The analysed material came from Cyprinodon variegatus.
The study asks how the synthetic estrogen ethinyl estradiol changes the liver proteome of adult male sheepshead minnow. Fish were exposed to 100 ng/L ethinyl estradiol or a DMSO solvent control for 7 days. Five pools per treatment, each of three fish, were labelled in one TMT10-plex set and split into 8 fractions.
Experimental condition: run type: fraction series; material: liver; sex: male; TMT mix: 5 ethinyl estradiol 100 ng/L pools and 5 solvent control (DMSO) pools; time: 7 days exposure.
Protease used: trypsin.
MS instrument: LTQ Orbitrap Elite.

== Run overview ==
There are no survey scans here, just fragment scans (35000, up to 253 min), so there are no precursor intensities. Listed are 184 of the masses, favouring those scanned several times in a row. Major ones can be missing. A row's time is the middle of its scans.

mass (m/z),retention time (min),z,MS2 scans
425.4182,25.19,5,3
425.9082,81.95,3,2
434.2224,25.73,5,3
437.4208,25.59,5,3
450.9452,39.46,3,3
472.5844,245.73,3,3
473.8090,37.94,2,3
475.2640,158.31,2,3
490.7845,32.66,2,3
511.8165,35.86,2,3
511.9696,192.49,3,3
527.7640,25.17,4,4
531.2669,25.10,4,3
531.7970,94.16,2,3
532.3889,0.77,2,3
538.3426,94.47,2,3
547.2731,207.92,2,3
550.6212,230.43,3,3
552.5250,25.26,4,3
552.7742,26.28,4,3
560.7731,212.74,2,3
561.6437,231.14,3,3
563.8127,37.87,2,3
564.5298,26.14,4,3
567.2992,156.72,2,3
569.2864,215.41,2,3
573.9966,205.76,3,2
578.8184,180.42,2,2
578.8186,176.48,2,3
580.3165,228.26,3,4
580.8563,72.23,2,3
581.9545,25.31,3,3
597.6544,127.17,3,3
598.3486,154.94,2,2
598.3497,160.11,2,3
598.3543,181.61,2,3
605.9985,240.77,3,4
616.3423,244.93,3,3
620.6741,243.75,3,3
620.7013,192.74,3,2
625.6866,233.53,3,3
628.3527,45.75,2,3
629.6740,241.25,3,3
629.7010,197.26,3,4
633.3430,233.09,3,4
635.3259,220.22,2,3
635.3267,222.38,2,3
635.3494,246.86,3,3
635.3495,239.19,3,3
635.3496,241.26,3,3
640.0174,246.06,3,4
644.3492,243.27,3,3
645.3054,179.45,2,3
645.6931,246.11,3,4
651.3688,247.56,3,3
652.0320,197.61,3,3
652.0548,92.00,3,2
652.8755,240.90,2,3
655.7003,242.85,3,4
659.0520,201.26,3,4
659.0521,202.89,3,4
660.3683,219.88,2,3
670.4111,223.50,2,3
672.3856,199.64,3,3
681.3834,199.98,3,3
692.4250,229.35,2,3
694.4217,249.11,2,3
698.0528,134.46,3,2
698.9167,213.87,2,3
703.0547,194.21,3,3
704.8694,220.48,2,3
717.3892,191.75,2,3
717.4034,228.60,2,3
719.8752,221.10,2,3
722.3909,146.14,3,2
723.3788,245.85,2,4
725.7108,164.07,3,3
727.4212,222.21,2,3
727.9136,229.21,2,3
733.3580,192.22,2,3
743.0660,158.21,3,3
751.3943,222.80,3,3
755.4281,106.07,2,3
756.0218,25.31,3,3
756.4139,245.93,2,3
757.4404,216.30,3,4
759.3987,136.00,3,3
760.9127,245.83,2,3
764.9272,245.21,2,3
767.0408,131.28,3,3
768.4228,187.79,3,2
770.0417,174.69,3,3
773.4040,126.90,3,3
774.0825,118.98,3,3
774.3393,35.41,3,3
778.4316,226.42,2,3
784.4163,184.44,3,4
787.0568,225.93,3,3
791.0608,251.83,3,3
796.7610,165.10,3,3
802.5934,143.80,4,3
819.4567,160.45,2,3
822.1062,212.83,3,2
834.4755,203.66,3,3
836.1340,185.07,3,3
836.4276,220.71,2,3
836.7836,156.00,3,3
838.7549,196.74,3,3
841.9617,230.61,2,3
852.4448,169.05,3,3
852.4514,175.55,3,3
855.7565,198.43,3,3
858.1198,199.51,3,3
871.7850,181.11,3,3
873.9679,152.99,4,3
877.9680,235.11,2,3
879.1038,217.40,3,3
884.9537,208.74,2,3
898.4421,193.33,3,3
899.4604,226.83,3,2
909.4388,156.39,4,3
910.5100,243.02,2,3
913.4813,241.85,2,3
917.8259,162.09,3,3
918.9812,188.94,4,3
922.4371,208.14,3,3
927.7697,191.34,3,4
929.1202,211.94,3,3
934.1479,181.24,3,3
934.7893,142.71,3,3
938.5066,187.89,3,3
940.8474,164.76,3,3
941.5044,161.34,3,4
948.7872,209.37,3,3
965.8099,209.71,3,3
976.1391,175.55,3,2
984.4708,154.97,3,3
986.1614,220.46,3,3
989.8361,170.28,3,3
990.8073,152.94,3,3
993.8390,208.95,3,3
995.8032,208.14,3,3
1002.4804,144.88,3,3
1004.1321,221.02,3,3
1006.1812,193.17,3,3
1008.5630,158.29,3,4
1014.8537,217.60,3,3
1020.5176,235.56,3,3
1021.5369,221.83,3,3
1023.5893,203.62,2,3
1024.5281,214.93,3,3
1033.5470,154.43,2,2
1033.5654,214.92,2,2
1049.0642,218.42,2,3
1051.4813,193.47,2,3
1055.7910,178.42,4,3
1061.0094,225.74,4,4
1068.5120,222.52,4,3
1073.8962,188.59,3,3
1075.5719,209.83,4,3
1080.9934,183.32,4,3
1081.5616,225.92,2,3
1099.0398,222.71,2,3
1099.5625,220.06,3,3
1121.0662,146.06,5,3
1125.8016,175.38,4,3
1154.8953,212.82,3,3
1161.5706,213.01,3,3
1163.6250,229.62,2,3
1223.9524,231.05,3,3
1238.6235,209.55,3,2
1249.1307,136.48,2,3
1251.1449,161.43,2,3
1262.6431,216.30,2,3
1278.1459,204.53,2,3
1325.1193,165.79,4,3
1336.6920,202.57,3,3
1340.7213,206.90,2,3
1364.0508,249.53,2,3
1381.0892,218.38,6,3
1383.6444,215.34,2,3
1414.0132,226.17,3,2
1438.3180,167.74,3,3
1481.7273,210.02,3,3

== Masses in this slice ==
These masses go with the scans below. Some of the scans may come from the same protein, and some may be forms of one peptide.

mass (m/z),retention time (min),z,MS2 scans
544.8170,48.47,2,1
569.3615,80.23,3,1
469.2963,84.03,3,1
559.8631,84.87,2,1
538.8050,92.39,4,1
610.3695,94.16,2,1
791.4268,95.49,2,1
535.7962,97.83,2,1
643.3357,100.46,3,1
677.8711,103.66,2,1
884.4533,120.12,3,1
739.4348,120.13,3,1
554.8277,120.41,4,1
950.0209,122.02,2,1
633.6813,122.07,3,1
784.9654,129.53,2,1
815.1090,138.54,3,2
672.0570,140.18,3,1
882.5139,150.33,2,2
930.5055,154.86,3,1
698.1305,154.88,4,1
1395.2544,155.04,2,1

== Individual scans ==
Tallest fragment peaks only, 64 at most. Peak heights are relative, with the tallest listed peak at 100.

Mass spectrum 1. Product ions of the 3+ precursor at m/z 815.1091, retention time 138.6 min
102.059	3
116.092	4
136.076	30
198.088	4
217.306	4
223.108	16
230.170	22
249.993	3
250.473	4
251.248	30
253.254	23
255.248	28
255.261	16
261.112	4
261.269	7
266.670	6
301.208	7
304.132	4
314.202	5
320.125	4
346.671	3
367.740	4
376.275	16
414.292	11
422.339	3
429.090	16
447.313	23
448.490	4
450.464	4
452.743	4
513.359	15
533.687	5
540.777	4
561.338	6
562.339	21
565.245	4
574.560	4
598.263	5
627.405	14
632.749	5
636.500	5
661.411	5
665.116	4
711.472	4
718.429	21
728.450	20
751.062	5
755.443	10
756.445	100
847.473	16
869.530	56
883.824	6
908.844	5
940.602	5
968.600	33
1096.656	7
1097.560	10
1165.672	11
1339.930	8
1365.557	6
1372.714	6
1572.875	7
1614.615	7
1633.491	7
Ranking:
1. (tmt)-ALVGGELVQSYSYEGVDAK(tmt) (99%)
Source protein: Cellular retinoic acid-binding protein 1 (A0A3Q2D048)
Fragment annotation:
136.076	imm(Y)
230.170	intact tag
301.208	b1
376.275	y1
414.292	b2
447.313	y2
513.359	b3
540.777	y8-NH3++
562.339	y3
627.405	b5
661.411	y4
718.429	y5
728.450	a6
756.445	b6
847.473	y6
869.530	b7
940.602	a8
968.600	b8
1096.656	b9
1097.560	y8
1165.672	b10-H2O

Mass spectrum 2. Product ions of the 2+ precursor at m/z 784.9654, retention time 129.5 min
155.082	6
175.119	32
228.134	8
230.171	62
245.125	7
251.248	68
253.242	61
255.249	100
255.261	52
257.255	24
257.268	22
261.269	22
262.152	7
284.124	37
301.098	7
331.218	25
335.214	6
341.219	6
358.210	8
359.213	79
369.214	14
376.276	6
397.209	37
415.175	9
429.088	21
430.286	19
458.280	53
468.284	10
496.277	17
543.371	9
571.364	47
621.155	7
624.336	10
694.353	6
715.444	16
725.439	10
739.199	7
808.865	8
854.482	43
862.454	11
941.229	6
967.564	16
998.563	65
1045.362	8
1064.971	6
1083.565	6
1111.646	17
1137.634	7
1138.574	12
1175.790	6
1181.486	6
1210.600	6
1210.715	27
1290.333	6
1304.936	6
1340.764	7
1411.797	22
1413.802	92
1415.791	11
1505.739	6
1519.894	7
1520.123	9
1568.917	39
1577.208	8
Ranking:
1. (tmt)-EVLPGEIVQLSR (99%)
Source protein: Amidophosphoribosyltransferase (A0A3Q2FSJ9)
Fragment annotation:
175.119	y1
230.171	intact tag
245.125	y2-NH3
262.152	y2
284.124	internal-PGE
331.218	a1
341.219	internal-IVQ
358.210	y3-NH3
359.213	b1
397.209	internal-LPGE
430.286	a2
458.280	b2
496.277	internal-PGEIV
543.371	a3
571.364	b3
624.336	internal-PGEIVQ
715.444	y6
725.439	b5
854.482	b6
967.564	b7
998.563	y9
1111.646	y10
1210.715	y11
1568.917	parent

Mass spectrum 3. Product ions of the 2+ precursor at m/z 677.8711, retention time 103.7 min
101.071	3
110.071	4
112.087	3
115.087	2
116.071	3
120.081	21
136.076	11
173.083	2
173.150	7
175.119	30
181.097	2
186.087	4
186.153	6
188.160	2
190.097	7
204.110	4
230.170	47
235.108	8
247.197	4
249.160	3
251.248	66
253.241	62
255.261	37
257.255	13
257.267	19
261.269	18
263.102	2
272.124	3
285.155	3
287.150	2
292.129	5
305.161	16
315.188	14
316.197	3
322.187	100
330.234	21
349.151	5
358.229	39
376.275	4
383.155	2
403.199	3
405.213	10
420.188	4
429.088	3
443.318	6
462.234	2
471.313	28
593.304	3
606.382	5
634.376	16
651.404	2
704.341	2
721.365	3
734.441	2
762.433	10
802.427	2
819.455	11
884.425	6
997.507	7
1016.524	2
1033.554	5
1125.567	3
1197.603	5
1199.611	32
Ranking:
1. (tmt)-QLYQGVDFR (99%)
Source protein: Apple domain-containing protein (A0A3Q2D220)
Fragment annotation:
101.071	imm(Q)
112.087	imm(R-NH3)
120.081	imm(F)
136.076	imm(Y)
175.119	y1
186.087	internal-QG
230.170	intact tag
235.108	internal-DF-CO
263.102	internal-DF
272.124	internal-GVD
285.155	internal-QGV
292.129	internal-YQ
305.161	y2-NH3
322.187	y2
330.234	a1
349.151	internal-YQG
358.229	b1
405.213	internal-LYQ
420.188	y3-NH3
443.318	a2
462.234	internal-LYQG
471.313	b2
593.304	y5
606.382	a3
634.376	b3
704.341	y6-NH3
721.365	y6
734.441	a4
762.433	b4
802.427	b5-NH3
819.455	b5
884.425	y7
997.507	y8
1016.524	b7-NH3
1033.554	b7

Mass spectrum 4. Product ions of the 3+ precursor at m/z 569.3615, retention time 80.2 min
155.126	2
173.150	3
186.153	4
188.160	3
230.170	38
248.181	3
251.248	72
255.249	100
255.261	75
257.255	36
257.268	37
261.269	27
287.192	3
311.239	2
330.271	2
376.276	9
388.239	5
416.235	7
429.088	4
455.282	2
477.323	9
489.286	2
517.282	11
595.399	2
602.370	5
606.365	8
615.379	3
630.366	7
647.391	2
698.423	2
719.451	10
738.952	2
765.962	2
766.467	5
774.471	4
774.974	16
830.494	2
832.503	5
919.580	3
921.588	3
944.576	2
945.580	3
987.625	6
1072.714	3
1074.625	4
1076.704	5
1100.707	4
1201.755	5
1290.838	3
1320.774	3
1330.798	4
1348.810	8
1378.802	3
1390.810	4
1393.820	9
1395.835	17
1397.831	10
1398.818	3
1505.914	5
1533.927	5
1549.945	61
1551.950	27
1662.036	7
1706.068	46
Ranking:
1. (tmt)-GETIK(tmt)LETK(tmt) (90%)
Source protein: ATP synthase peripheral stalk subunit OSCP, mitochondrial (A0A3Q2D994)
Fragment annotation:
230.170	intact tag
287.192	b1
376.276	y1
388.239	a2
416.235	b2
477.323	y2
489.286	a3
517.282	b3
595.399	y6++
602.370	a4
606.365	y3
615.379	b7++
630.366	b4
719.451	y4
987.625	b5
1072.714	a6
1076.704	y5
1100.707	b6
1290.838	y7
1330.798	b8
1706.068	parent

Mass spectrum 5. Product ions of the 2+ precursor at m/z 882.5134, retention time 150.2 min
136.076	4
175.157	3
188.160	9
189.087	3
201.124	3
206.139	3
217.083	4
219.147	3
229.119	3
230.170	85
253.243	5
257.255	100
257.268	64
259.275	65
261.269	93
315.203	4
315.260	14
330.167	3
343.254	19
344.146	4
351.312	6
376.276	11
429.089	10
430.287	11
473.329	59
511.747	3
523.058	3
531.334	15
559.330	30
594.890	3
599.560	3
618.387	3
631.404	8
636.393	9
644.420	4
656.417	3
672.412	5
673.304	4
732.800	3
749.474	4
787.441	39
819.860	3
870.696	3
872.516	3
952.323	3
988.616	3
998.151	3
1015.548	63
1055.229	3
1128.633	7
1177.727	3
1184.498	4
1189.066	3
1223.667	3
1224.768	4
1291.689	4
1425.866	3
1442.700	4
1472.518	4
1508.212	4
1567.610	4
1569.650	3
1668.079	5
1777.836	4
Ranking:
1. (tmt)-ISEIDIDLYPK(tmt) (99%)
Source protein: Vitellogenin I (Q9DFZ2)
Fragment annotation:
136.076	imm(Y)
230.170	intact tag
315.260	a1
330.167	internal-SEI
343.254	b1
344.146	internal-DID
376.276	y1
430.287	b2
473.329	y2
531.334	a3
559.330	b3
636.393	y3
644.420	a4
672.412	b4
749.474	y4
787.441	b5
1015.548	b7
1128.633	b8
1291.689	b9

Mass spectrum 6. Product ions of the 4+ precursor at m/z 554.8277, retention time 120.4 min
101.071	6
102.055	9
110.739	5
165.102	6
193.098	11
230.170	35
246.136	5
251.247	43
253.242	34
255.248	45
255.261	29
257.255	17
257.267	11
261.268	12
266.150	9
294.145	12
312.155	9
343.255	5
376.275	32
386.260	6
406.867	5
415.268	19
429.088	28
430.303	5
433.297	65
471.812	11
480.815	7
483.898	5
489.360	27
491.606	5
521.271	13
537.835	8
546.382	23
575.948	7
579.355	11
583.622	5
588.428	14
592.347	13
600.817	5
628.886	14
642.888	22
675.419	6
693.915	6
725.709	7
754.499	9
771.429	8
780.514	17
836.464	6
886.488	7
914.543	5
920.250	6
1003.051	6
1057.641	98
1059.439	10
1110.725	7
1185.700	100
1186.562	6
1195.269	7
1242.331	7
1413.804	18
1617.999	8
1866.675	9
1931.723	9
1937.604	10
Ranking:
1. (tmt)-QNK(tmt)LDQVEQELGK(tmt) (99%)
Source protein: ATP synthase peripheral stalk subunit OSCP, mitochondrial (A0A3Q2D994)
Fragment annotation:
101.071	imm(Q)
102.055	imm(E)
230.170	intact tag
376.275	y1
415.268	b3++
433.297	y2
471.812	b4++
546.382	y3
642.888	b7++
675.419	y4
1057.641	b5
1185.700	b6
1413.804	b8

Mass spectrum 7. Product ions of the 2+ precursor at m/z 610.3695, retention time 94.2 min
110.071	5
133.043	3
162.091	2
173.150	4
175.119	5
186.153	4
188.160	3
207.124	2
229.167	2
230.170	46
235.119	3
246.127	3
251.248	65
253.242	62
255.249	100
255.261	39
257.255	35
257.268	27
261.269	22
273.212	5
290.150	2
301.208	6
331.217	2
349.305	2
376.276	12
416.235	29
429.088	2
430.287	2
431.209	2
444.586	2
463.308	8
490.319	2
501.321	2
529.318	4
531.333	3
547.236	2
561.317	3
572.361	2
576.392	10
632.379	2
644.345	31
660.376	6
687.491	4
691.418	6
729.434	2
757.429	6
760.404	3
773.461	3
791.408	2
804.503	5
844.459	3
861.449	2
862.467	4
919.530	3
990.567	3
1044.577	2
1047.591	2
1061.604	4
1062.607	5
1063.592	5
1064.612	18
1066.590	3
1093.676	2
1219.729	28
Ranking:
1. (tmt)-ADIDLSK(tmt) (99%)
Source protein: Small ribosomal subunit protein uS13 (A0A3Q2CSD2)
Fragment annotation:
230.170	intact tag
273.212	a1
301.208	b1
376.276	y1
416.235	b2
463.308	y2
501.321	a3
529.318	b3
576.392	y3
644.345	b4
691.418	y4
729.434	a5
757.429	b5
804.503	y5
844.459	b6
919.530	y6
1219.729	parent
Looks chimeric with: (tmt)-TVTELC(cam)LR/2 at m/z 610.85, with y1 175.119, b2 430.287, b3 531.333, y4 561.317, b4 660.376, b5 773.461, y6 791.408

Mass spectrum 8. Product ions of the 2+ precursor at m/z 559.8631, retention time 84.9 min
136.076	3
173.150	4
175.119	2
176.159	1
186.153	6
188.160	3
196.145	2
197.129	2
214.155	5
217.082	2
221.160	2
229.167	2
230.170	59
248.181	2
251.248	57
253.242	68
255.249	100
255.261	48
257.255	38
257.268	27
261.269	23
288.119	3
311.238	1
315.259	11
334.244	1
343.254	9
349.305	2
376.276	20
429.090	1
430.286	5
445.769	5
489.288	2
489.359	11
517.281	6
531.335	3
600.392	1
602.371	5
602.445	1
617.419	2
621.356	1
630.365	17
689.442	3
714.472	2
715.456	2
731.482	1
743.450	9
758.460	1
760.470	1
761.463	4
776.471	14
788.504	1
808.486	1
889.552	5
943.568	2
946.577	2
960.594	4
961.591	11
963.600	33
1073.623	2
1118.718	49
Ranking: not identified

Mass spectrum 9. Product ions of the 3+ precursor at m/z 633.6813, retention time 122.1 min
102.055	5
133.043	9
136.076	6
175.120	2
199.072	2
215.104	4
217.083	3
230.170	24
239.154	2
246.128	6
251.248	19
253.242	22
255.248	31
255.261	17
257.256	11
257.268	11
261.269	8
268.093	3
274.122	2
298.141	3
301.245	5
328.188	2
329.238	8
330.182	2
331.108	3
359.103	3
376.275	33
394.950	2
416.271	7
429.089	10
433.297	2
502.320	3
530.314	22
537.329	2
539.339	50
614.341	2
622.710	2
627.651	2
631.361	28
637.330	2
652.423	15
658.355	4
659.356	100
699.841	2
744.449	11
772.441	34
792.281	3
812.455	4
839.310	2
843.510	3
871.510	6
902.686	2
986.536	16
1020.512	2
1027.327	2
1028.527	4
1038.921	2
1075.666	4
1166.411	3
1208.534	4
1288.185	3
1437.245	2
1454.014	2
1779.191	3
Ranking:
1. (tmt)-VSNEIVDTC(cam)LYK(tmt) (99%)
Source protein: Protein phosphatase 1A (A0A3Q2CL61)
Fragment annotation:
102.055	imm(E)
133.043	imm(C(cam))
136.076	imm(Y)
199.072	internal-DT-H2O
215.104	internal-VD
217.083	internal-DT
230.170	intact tag
246.128	internal-C(cam)L-CO
274.122	internal-C(cam)L
301.245	a1
328.188	internal-IVD
329.238	b1
376.275	y1
416.271	b2
502.320	a3
530.314	b3
539.339	y2
631.361	a4
652.423	y3
659.356	b4
744.449	a5
772.441	b5
812.455	y4
843.510	a6
871.510	b6
986.536	b7
1028.527	y6

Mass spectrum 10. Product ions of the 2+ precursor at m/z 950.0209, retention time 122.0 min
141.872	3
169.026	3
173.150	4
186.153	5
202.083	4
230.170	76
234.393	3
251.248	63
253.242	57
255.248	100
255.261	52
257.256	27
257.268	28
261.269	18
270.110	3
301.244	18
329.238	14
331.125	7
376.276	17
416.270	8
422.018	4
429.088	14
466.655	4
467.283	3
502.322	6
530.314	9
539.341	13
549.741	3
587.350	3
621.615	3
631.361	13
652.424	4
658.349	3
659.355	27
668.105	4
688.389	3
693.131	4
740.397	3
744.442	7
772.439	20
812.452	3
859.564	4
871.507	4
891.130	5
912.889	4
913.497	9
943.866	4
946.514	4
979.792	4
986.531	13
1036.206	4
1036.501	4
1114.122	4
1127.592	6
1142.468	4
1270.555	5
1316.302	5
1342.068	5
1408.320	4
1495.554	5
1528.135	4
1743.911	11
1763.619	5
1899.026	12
Same neutral mass as scan 9, at another charge and at about the same time. Recurring here: scan 9's b4, b5, b6, b7, y1, y2, y3 and y4.
Ranking:
1. (tmt)-VSNEIVDTC(cam)LYK(tmt) (99%)
Source protein: Protein phosphatase 1A (A0A3Q2CL61)
Fragment annotation:
230.170	intact tag
301.244	a1
329.238	b1
331.125	internal-SNE
376.276	y1
416.270	b2
502.322	a3
530.314	b3
539.341	y2
631.361	a4
652.424	y3
659.355	b4
744.442	a5
772.439	b5
812.452	y4
871.507	b6
913.497	y5
986.531	b7
1127.592	y7
1899.026	parent

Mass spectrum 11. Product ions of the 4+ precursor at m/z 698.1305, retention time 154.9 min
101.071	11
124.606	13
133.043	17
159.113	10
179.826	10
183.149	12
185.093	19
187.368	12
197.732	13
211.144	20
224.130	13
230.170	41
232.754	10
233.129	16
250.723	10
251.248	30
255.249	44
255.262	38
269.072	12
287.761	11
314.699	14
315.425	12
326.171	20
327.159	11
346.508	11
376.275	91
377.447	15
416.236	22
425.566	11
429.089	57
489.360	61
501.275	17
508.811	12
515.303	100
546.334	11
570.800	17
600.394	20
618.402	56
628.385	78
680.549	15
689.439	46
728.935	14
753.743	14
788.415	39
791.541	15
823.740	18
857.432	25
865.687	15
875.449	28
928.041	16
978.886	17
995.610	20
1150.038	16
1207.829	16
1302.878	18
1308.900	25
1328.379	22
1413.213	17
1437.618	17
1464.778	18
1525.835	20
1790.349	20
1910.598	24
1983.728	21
Ranking:
1. (tmt)-GEVIC(cam)SVTTAQPLDEASLAELK(tmt) (90%)
Source protein: ATP synthase peripheral stalk subunit OSCP, mitochondrial (A0A3Q2D994)
Fragment annotation:
101.071	imm(Q)
133.043	imm(C(cam))
230.170	intact tag
326.171	internal-PLD
376.275	y1
416.236	b2
489.360	y2
515.303	b3
600.394	y3-H2O
618.402	y3
628.385	b4
689.439	y4
788.415	b5
857.432	b6-H2O
875.449	b6
1525.835	y12-NH3

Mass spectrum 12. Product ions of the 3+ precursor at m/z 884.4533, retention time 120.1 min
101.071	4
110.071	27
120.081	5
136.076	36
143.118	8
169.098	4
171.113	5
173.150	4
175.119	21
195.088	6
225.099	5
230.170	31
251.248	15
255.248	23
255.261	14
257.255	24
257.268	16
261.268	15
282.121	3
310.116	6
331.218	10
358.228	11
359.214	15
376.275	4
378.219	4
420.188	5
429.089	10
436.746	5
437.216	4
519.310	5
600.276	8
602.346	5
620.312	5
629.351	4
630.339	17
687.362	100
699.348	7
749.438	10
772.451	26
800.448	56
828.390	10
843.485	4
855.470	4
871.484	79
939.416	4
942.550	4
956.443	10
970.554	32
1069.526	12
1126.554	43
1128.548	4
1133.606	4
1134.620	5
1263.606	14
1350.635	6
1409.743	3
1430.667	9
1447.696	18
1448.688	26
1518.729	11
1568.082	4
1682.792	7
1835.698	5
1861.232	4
Ranking:
1. (tmt)-QSGQGIAVYAPSHGLQEVYFDR (99%)
Source protein: Vitellogenin I (Q9DFZ2)
Fragment annotation:
101.071	imm(Q)
110.071	imm(H)
120.081	imm(F)
136.076	imm(Y)
143.118	internal-GI-CO
169.098	internal-AP
171.113	internal-GI
175.119	y1
195.088	internal-HG
225.099	internal-SH
230.170	intact tag
282.121	internal-SHG
358.228	b1
420.188	y3-NH3
437.216	y3
600.276	y4
602.346	a4
620.312	internal-PSHGLQ
630.339	b4
687.362	b5
699.348	y5
772.451	a6
800.448	b6
828.390	y6
843.485	a7
871.484	b7
939.416	y7-NH3
956.443	y7
970.554	b8
1069.526	y8
1126.554	y9
1133.606	b9
1263.606	y10
1350.635	y11
1430.667	y12-NH3
1447.696	y12
1448.688	y12 13C
1518.729	y13

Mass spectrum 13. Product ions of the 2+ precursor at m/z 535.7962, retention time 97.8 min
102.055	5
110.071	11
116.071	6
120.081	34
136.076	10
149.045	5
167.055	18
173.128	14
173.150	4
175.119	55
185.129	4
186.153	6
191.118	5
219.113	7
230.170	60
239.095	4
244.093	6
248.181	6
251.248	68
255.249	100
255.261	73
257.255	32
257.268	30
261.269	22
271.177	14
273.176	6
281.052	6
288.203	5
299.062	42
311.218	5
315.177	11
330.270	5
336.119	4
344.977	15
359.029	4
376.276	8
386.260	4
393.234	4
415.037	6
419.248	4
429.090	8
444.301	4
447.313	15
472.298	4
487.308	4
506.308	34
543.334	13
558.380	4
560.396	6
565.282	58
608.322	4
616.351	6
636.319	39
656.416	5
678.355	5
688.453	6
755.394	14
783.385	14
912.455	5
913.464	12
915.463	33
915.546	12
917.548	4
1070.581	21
Ranking:
1. (tmt)-YGDAFLR (90%)
Source protein: U6 snRNA-associated Sm-like protein LSm6 (A0A3Q2DM28)
Fragment annotation:
120.081	imm(F)
136.076	imm(Y)
175.119	y1
230.170	intact tag
244.093	internal-GDA
271.177	y2-NH3
288.203	y2
393.234	b1
506.308	y4
565.282	b3
608.322	a4
636.319	b4
678.355	y6
755.394	a5
783.385	b5
1070.581	parent

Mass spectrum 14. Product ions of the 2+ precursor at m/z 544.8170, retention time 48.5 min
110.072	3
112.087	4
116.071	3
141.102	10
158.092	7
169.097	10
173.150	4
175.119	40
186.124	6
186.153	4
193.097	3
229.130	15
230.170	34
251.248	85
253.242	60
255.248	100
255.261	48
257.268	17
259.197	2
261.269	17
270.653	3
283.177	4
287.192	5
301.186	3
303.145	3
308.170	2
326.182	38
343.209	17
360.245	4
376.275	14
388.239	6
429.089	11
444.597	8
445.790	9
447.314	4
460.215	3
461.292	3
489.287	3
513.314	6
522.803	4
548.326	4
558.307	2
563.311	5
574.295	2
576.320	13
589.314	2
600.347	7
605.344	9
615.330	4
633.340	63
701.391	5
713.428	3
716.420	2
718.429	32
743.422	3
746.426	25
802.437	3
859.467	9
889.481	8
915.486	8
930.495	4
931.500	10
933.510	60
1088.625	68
Ranking:
1. (tmt)-GTTSGIPAR (99%)
Source protein: Apple domain-containing protein (A0A3Q2D220)
Fragment annotation:
112.087	imm(R-NH3)
158.092	y1-NH3
175.119	y1
229.130	y2-NH3
230.170	intact tag
259.197	a1
287.192	b1
326.182	y3-NH3
343.209	y3
360.245	a2
388.239	b2
461.292	a3
489.287	b3
513.314	y5
548.326	a4
558.307	b4-H2O
576.320	b4
600.347	y6
605.344	a5
615.330	b5-H2O
633.340	b5
701.391	y7
718.429	a6
746.426	b6
802.437	y8
1088.625	parent

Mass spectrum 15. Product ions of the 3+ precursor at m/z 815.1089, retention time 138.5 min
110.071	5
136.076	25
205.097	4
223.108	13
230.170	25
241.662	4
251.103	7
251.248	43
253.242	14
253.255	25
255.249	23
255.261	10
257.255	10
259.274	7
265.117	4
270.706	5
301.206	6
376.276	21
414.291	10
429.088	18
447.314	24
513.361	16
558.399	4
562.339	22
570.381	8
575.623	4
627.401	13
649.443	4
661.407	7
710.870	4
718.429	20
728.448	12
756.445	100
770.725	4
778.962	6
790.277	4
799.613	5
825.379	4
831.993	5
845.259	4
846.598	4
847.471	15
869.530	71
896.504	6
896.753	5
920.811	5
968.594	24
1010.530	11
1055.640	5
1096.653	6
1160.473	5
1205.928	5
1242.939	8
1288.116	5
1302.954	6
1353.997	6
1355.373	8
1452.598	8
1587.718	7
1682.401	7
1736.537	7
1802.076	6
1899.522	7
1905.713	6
Same precursor as scan 1 and at about the same time. Shared peaks include scan 1's b8, b9, y1, y2, y3, y4, y5 and y6.
Ranking:
1. (tmt)-ALVGGELVQSYSYEGVDAK(tmt) (99%)
Source protein: Cellular retinoic acid-binding protein 1 (A0A3Q2D048)
Fragment annotation:
136.076	imm(Y)
223.108	internal-SY-CO
230.170	intact tag
251.103	internal-SY
301.206	b1
376.276	y1
414.291	b2
447.314	y2
513.361	b3
562.339	y3
570.381	b4
627.401	b5
661.407	y4
718.429	y5
728.448	a6
756.445	b6
847.471	y6
869.530	b7
968.594	b8
1010.530	y7
1096.653	b9

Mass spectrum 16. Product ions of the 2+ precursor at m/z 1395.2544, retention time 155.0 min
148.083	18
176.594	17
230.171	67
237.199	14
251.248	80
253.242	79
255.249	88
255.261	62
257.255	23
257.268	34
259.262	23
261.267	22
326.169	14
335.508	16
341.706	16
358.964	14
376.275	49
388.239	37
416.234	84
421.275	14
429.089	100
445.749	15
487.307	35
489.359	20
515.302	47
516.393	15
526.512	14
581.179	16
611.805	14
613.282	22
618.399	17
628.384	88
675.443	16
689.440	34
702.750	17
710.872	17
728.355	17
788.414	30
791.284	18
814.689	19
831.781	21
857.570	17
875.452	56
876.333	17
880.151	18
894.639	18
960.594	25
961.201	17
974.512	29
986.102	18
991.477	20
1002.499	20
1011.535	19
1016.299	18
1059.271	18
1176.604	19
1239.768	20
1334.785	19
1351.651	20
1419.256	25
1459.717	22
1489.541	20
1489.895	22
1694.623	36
Same neutral mass as scan 11, in a different charge state and at about the same time. Recurring here: that scan's b3, b4, b5, b6, y1, y2, y3 and y4.
Ranking:
1. (tmt)-GEVIC(cam)SVTTAQPLDEASLAELK(tmt) (99%)
Source protein: ATP synthase peripheral stalk subunit OSCP, mitochondrial (A0A3Q2D994)
Fragment annotation:
230.171	intact tag
326.169	internal-PLD
376.275	y1
388.239	a2
416.234	b2
487.307	a3
489.359	y2
515.302	b3
613.282	internal-PLDEAS
618.399	y3
628.384	b4
689.440	y4
788.414	b5
875.452	b6
960.594	y7
974.512	b7
1176.604	b9

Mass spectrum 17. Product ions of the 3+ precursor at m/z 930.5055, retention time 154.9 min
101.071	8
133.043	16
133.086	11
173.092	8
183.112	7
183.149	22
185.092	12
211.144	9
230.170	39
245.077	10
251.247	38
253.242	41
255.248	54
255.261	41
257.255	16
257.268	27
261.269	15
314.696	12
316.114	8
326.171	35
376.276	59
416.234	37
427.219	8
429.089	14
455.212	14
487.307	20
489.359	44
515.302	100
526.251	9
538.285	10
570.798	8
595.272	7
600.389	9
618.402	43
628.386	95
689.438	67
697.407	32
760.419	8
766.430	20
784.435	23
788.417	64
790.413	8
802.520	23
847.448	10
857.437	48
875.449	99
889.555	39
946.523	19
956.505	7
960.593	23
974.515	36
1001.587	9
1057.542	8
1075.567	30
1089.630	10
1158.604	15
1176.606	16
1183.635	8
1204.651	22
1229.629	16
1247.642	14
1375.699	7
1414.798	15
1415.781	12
Same neutral mass as scan 16, in a different charge state and at about the same time. Shared peaks include that scan's b6, b7, b9, y1, y2, y3, y4 and y7.
Ranking:
1. (tmt)-GEVIC(cam)SVTTAQPLDEASLAELK(tmt) (99%)
Source protein: ATP synthase peripheral stalk subunit OSCP, mitochondrial (A0A3Q2D994)
Fragment annotation:
101.071	imm(Q)
133.043	imm(C(cam))
173.092	internal-TA
183.149	internal-PL-CO
211.144	internal-PL
230.170	intact tag
245.077	internal-DE
316.114	internal-DEA
326.171	internal-PLD
376.276	y1
416.234	b2
455.212	internal-PLDE
487.307	a3
489.359	y2
515.302	b3
526.251	internal-PLDEA
600.389	y3-H2O
618.402	y3
628.386	b4
689.438	y4
760.419	a5
788.417	b5
802.520	y5
847.448	a6
857.437	b6-H2O
875.449	b6
889.555	y6
946.523	a7
956.505	b7-H2O
960.593	y7
974.515	b7
1075.567	b8
1089.630	y8
1158.604	b9-H2O
1176.606	b9
1204.651	y9
1229.629	b10-H2O
1247.642	b10
1375.699	b11
1414.798	y11

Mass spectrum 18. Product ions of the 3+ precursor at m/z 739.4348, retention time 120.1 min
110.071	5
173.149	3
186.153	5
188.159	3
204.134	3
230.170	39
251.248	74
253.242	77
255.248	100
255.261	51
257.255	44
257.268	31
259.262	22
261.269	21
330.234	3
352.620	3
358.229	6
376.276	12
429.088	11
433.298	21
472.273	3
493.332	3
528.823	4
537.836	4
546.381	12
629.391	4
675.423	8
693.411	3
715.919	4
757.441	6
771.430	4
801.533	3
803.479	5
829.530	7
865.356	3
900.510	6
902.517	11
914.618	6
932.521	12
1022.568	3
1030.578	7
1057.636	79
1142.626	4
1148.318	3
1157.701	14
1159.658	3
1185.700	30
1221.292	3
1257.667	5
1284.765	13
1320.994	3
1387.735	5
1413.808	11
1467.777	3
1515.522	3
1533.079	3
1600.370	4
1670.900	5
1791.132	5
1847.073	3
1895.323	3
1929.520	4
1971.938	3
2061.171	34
The same neutral mass as scan 6, in a different charge state and at about the same time. Shared peaks include scan 6's b5, b6, b8, y1, y2, y3 and y4.
Ranking:
1. (tmt)-QNK(tmt)LDQVEQELGK(tmt) (99%)
Source protein: ATP synthase peripheral stalk subunit OSCP, mitochondrial (A0A3Q2D994)
Fragment annotation:
230.170	intact tag
330.234	a1
358.229	b1
376.276	y1
433.298	y2
472.273	b2
546.381	y3
675.423	y4
771.430	b9++
801.533	a3
803.479	y5
829.530	b3
932.521	y6
1057.636	b5
1142.626	y8-NH3
1157.701	a6
1159.658	y8
1185.700	b6
1257.667	y9-NH3
1284.765	b7
1413.808	b8
1670.900	b10

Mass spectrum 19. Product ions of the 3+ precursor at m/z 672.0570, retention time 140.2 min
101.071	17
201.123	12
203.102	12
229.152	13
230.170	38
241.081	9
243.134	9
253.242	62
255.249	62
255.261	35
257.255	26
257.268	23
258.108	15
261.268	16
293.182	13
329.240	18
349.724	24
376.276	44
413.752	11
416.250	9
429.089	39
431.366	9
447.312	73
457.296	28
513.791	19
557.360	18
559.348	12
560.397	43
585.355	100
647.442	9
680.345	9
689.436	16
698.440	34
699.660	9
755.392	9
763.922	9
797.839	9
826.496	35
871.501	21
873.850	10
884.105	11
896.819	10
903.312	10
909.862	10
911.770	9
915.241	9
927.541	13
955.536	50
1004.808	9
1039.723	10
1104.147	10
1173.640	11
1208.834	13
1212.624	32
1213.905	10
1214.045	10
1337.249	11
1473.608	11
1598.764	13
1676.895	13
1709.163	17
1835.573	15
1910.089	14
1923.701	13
Ranking:
1. (tmt)-VQQLQEAADLELAK(tmt) (99%)
Source protein: Eukaryotic translation initiation factor 3, subunit Jb (A0A3Q2D6P6)
Fragment annotation:
101.071	imm(Q)
230.170	intact tag
258.108	internal-AAD
329.240	b1
376.276	y1
447.312	y2
457.296	b2
557.360	a3
560.397	y3
585.355	b3
689.436	y4
698.440	b4
826.496	b5
927.541	a6
955.536	b6

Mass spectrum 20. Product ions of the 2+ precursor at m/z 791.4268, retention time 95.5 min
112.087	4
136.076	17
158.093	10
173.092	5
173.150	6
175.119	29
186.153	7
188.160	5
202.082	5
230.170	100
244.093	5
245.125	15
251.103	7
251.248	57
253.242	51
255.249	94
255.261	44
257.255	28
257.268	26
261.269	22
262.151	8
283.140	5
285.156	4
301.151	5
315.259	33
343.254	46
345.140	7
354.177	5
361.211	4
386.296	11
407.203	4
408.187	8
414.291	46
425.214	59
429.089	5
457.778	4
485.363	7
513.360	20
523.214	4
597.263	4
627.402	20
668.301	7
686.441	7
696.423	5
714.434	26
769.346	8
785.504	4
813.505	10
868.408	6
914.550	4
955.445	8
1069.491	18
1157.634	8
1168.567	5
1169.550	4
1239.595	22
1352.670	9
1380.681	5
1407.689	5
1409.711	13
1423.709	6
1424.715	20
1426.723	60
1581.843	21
Ranking:
1. (tmt)-LAVNSVTAGDYSR (99%)
Source protein: Translin (A0A3Q2EIH1)
Fragment annotation:
112.087	imm(R-NH3)
136.076	imm(Y)
158.093	y1-NH3
173.092	internal-TA
175.119	y1
202.082	internal-NS
230.170	intact tag
244.093	internal-AGD
245.125	y2-NH3
251.103	internal-YS
262.151	y2
283.140	internal-VNS-H2O
285.156	internal-AVN
301.151	internal-VNS
315.259	a1
343.254	b1
345.140	internal-TAGD
386.296	a2
407.203	y3-H2O
408.187	y3-NH3
414.291	b2
425.214	y3
485.363	a3
513.360	b3
523.214	y4-NH3
597.263	y5
627.402	b4
668.301	y6
686.441	a5
696.423	b5-H2O
714.434	b5
769.346	y7
785.504	a6
813.505	b6
868.408	y8
914.550	b7
955.445	y9
1069.491	y10
1157.634	b10
1168.567	y11
1239.595	y12
1581.843	parent

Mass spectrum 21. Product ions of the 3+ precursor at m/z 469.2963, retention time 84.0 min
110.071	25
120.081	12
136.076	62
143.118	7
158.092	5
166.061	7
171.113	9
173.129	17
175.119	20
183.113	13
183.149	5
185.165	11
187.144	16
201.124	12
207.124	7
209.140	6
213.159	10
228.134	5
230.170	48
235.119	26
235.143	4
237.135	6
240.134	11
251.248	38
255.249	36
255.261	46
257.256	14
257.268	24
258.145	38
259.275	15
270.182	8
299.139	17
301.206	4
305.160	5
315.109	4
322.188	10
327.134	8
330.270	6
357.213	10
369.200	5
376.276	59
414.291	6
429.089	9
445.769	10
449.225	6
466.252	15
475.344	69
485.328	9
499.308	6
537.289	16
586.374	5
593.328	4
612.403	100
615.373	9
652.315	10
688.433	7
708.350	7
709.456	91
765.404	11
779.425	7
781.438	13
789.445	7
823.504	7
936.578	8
Ranking:
1. ISGIVLNPHVK(tmt) (99%)
Source protein: ATP synthase peripheral stalk subunit OSCP, mitochondrial (A0A3Q2D994)
Fragment annotation:
110.071	imm(H)
173.129	a2
183.113	b2-H2O
201.124	b2
230.170	intact tag
240.134	b3-H2O
258.145	b3
270.182	internal-GIV
357.213	internal-SGIV
376.276	y1
475.344	y2
612.403	y3
709.456	y4
823.504	y5
936.578	y6

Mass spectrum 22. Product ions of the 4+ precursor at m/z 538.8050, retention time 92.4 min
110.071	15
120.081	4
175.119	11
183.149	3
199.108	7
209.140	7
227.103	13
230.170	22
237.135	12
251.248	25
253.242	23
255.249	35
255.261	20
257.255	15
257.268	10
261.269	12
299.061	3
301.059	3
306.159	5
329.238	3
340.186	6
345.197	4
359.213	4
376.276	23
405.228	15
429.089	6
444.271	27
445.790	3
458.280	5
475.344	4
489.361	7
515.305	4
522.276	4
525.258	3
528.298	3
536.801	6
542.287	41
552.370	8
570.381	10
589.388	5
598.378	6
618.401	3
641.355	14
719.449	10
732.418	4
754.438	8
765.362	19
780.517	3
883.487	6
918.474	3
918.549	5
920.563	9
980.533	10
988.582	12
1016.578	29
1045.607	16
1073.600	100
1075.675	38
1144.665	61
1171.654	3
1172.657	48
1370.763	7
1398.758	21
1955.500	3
Ranking:
1. (tmt)-K(tmt)QGDEGVPELVHVMR (99%)
Source protein: Protein phosphatase 1A (A0A3Q2CL61)
Fragment annotation:
110.071	imm(H)
175.119	y1
199.108	internal-PE-CO
209.140	internal-VH-CO
227.103	internal-PE
230.170	intact tag
237.135	internal-VH
306.159	y2
340.186	internal-PEL
405.228	y3
444.271	b4++
525.258	y4-NH3
528.298	b6-H2O++
542.287	y4
641.355	y5
754.438	y6
883.487	y7
980.533	y8
988.582	a5
1016.578	b5
1045.607	a6
1073.600	b6
1144.665	a7
1172.657	b7
1370.763	a9
1398.758	b9

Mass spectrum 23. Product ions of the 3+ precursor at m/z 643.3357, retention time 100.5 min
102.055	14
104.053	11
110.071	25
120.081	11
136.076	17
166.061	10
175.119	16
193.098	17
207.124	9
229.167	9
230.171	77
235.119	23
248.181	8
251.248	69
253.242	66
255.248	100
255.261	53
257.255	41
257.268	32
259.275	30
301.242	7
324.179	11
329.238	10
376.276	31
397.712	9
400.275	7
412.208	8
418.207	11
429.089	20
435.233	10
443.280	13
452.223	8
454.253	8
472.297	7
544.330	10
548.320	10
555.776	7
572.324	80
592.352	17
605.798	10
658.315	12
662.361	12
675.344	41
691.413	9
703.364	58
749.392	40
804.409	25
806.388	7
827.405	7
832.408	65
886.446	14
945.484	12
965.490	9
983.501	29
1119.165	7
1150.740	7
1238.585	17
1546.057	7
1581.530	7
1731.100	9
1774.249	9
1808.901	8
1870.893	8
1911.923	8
Ranking:
1. (tmt)-VNEMEIPHSNLPYR (99%)
Source protein: Vitellogenin I (Q9DFZ2)
Fragment annotation:
102.055	imm(E)
104.053	imm(M)
110.071	imm(H)
136.076	imm(Y)
175.119	y1
230.171	intact tag
301.242	a1
329.238	b1
418.207	y3-NH3
435.233	y3
443.280	b2
452.223	internal-HSNL
544.330	a3
548.320	y4
572.324	b3
662.361	y5
703.364	b4
749.392	y6
804.409	a5
832.408	b5
886.446	y7
945.484	b6
965.490	y8-H2O
983.501	y8

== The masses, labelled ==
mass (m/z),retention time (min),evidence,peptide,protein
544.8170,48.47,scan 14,(tmt)-GTTSGIPAR,Apple domain-containing protein (A0A3Q2D220)
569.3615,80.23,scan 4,(tmt)-GETIK(tmt)LETK(tmt),"ATP synthase peripheral stalk subunit OSCP, mitochondrial (A0A3Q2D994)"
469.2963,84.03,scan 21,ISGIVLNPHVK(tmt),"ATP synthase peripheral stalk subunit OSCP, mitochondrial (A0A3Q2D994)"
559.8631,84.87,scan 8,unknown,-
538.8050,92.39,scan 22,(tmt)-K(tmt)QGDEGVPELVHVMR,Protein phosphatase 1A (A0A3Q2CL61)
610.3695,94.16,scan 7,(tmt)-ADIDLSK(tmt),Small ribosomal subunit protein uS13 (A0A3Q2CSD2)
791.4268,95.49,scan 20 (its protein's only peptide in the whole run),(tmt)-LAVNSVTAGDYSR,Translin (A0A3Q2EIH1) (rests on one peptide)
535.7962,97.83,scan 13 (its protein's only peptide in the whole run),(tmt)-YGDAFLR,U6 snRNA-associated Sm-like protein LSm6 (A0A3Q2DM28) (rests on one peptide)
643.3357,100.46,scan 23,(tmt)-VNEMEIPHSNLPYR,Vitellogenin I (Q9DFZ2)
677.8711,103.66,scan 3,(tmt)-QLYQGVDFR,Apple domain-containing protein (A0A3Q2D220)
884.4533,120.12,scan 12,(tmt)-QSGQGIAVYAPSHGLQEVYFDR,Vitellogenin I (Q9DFZ2)
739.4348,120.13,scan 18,(tmt)-QNK(tmt)LDQVEQELGK(tmt),"ATP synthase peripheral stalk subunit OSCP, mitochondrial (A0A3Q2D994)"
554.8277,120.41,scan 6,(tmt)-QNK(tmt)LDQVEQELGK(tmt),"ATP synthase peripheral stalk subunit OSCP, mitochondrial (A0A3Q2D994)"
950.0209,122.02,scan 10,(tmt)-VSNEIVDTC(cam)LYK(tmt),Protein phosphatase 1A (A0A3Q2CL61)
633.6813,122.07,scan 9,(tmt)-VSNEIVDTC(cam)LYK(tmt),Protein phosphatase 1A (A0A3Q2CL61)
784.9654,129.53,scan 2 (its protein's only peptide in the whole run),(tmt)-EVLPGEIVQLSR,Amidophosphoribosyltransferase (A0A3Q2FSJ9) (rests on one peptide)
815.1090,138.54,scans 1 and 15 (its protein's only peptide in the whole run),(tmt)-ALVGGELVQSYSYEGVDAK(tmt),Cellular retinoic acid-binding protein 1 (A0A3Q2D048) (rests on one peptide)
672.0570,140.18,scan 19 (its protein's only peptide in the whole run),(tmt)-VQQLQEAADLELAK(tmt),"Eukaryotic translation initiation factor 3, subunit Jb (A0A3Q2D6P6) (rests on one peptide)"
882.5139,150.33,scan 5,(tmt)-ISEIDIDLYPK(tmt),Vitellogenin I (Q9DFZ2)
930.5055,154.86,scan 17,(tmt)-GEVIC(cam)SVTTAQPLDEASLAELK(tmt),"ATP synthase peripheral stalk subunit OSCP, mitochondrial (A0A3Q2D994)"
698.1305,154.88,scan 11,(tmt)-GEVIC(cam)SVTTAQPLDEASLAELK(tmt),"ATP synthase peripheral stalk subunit OSCP, mitochondrial (A0A3Q2D994)"
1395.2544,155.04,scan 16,(tmt)-GEVIC(cam)SVTTAQPLDEASLAELK(tmt),"ATP synthase peripheral stalk subunit OSCP, mitochondrial (A0A3Q2D994)"

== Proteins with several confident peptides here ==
- Scans 3 and 14: 2 peptides of Apple domain-containing protein (A0A3Q2D220). These scans cover residues 257-265 and 276-284 of its 362 residues.
- Scans 4, 6, 11, 16, 17, 18 and 21: 4 peptides of ATP synthase peripheral stalk subunit OSCP, mitochondrial (A0A3Q2D994). These scans cover residues 49-61, 71-81, 134-155 and 165-173 of its 209 residues.
- Scans 5, 12 and 23: 3 peptides of Vitellogenin I (Q9DFZ2). These scans cover residues 31-41, 49-62 and 72-93 of its 154 residues.
- Scans 9, 10 and 22: 2 peptides of Protein phosphatase 1A (A0A3Q2CL61). These scans cover residues 268-279 and 323-337 of its 386 residues.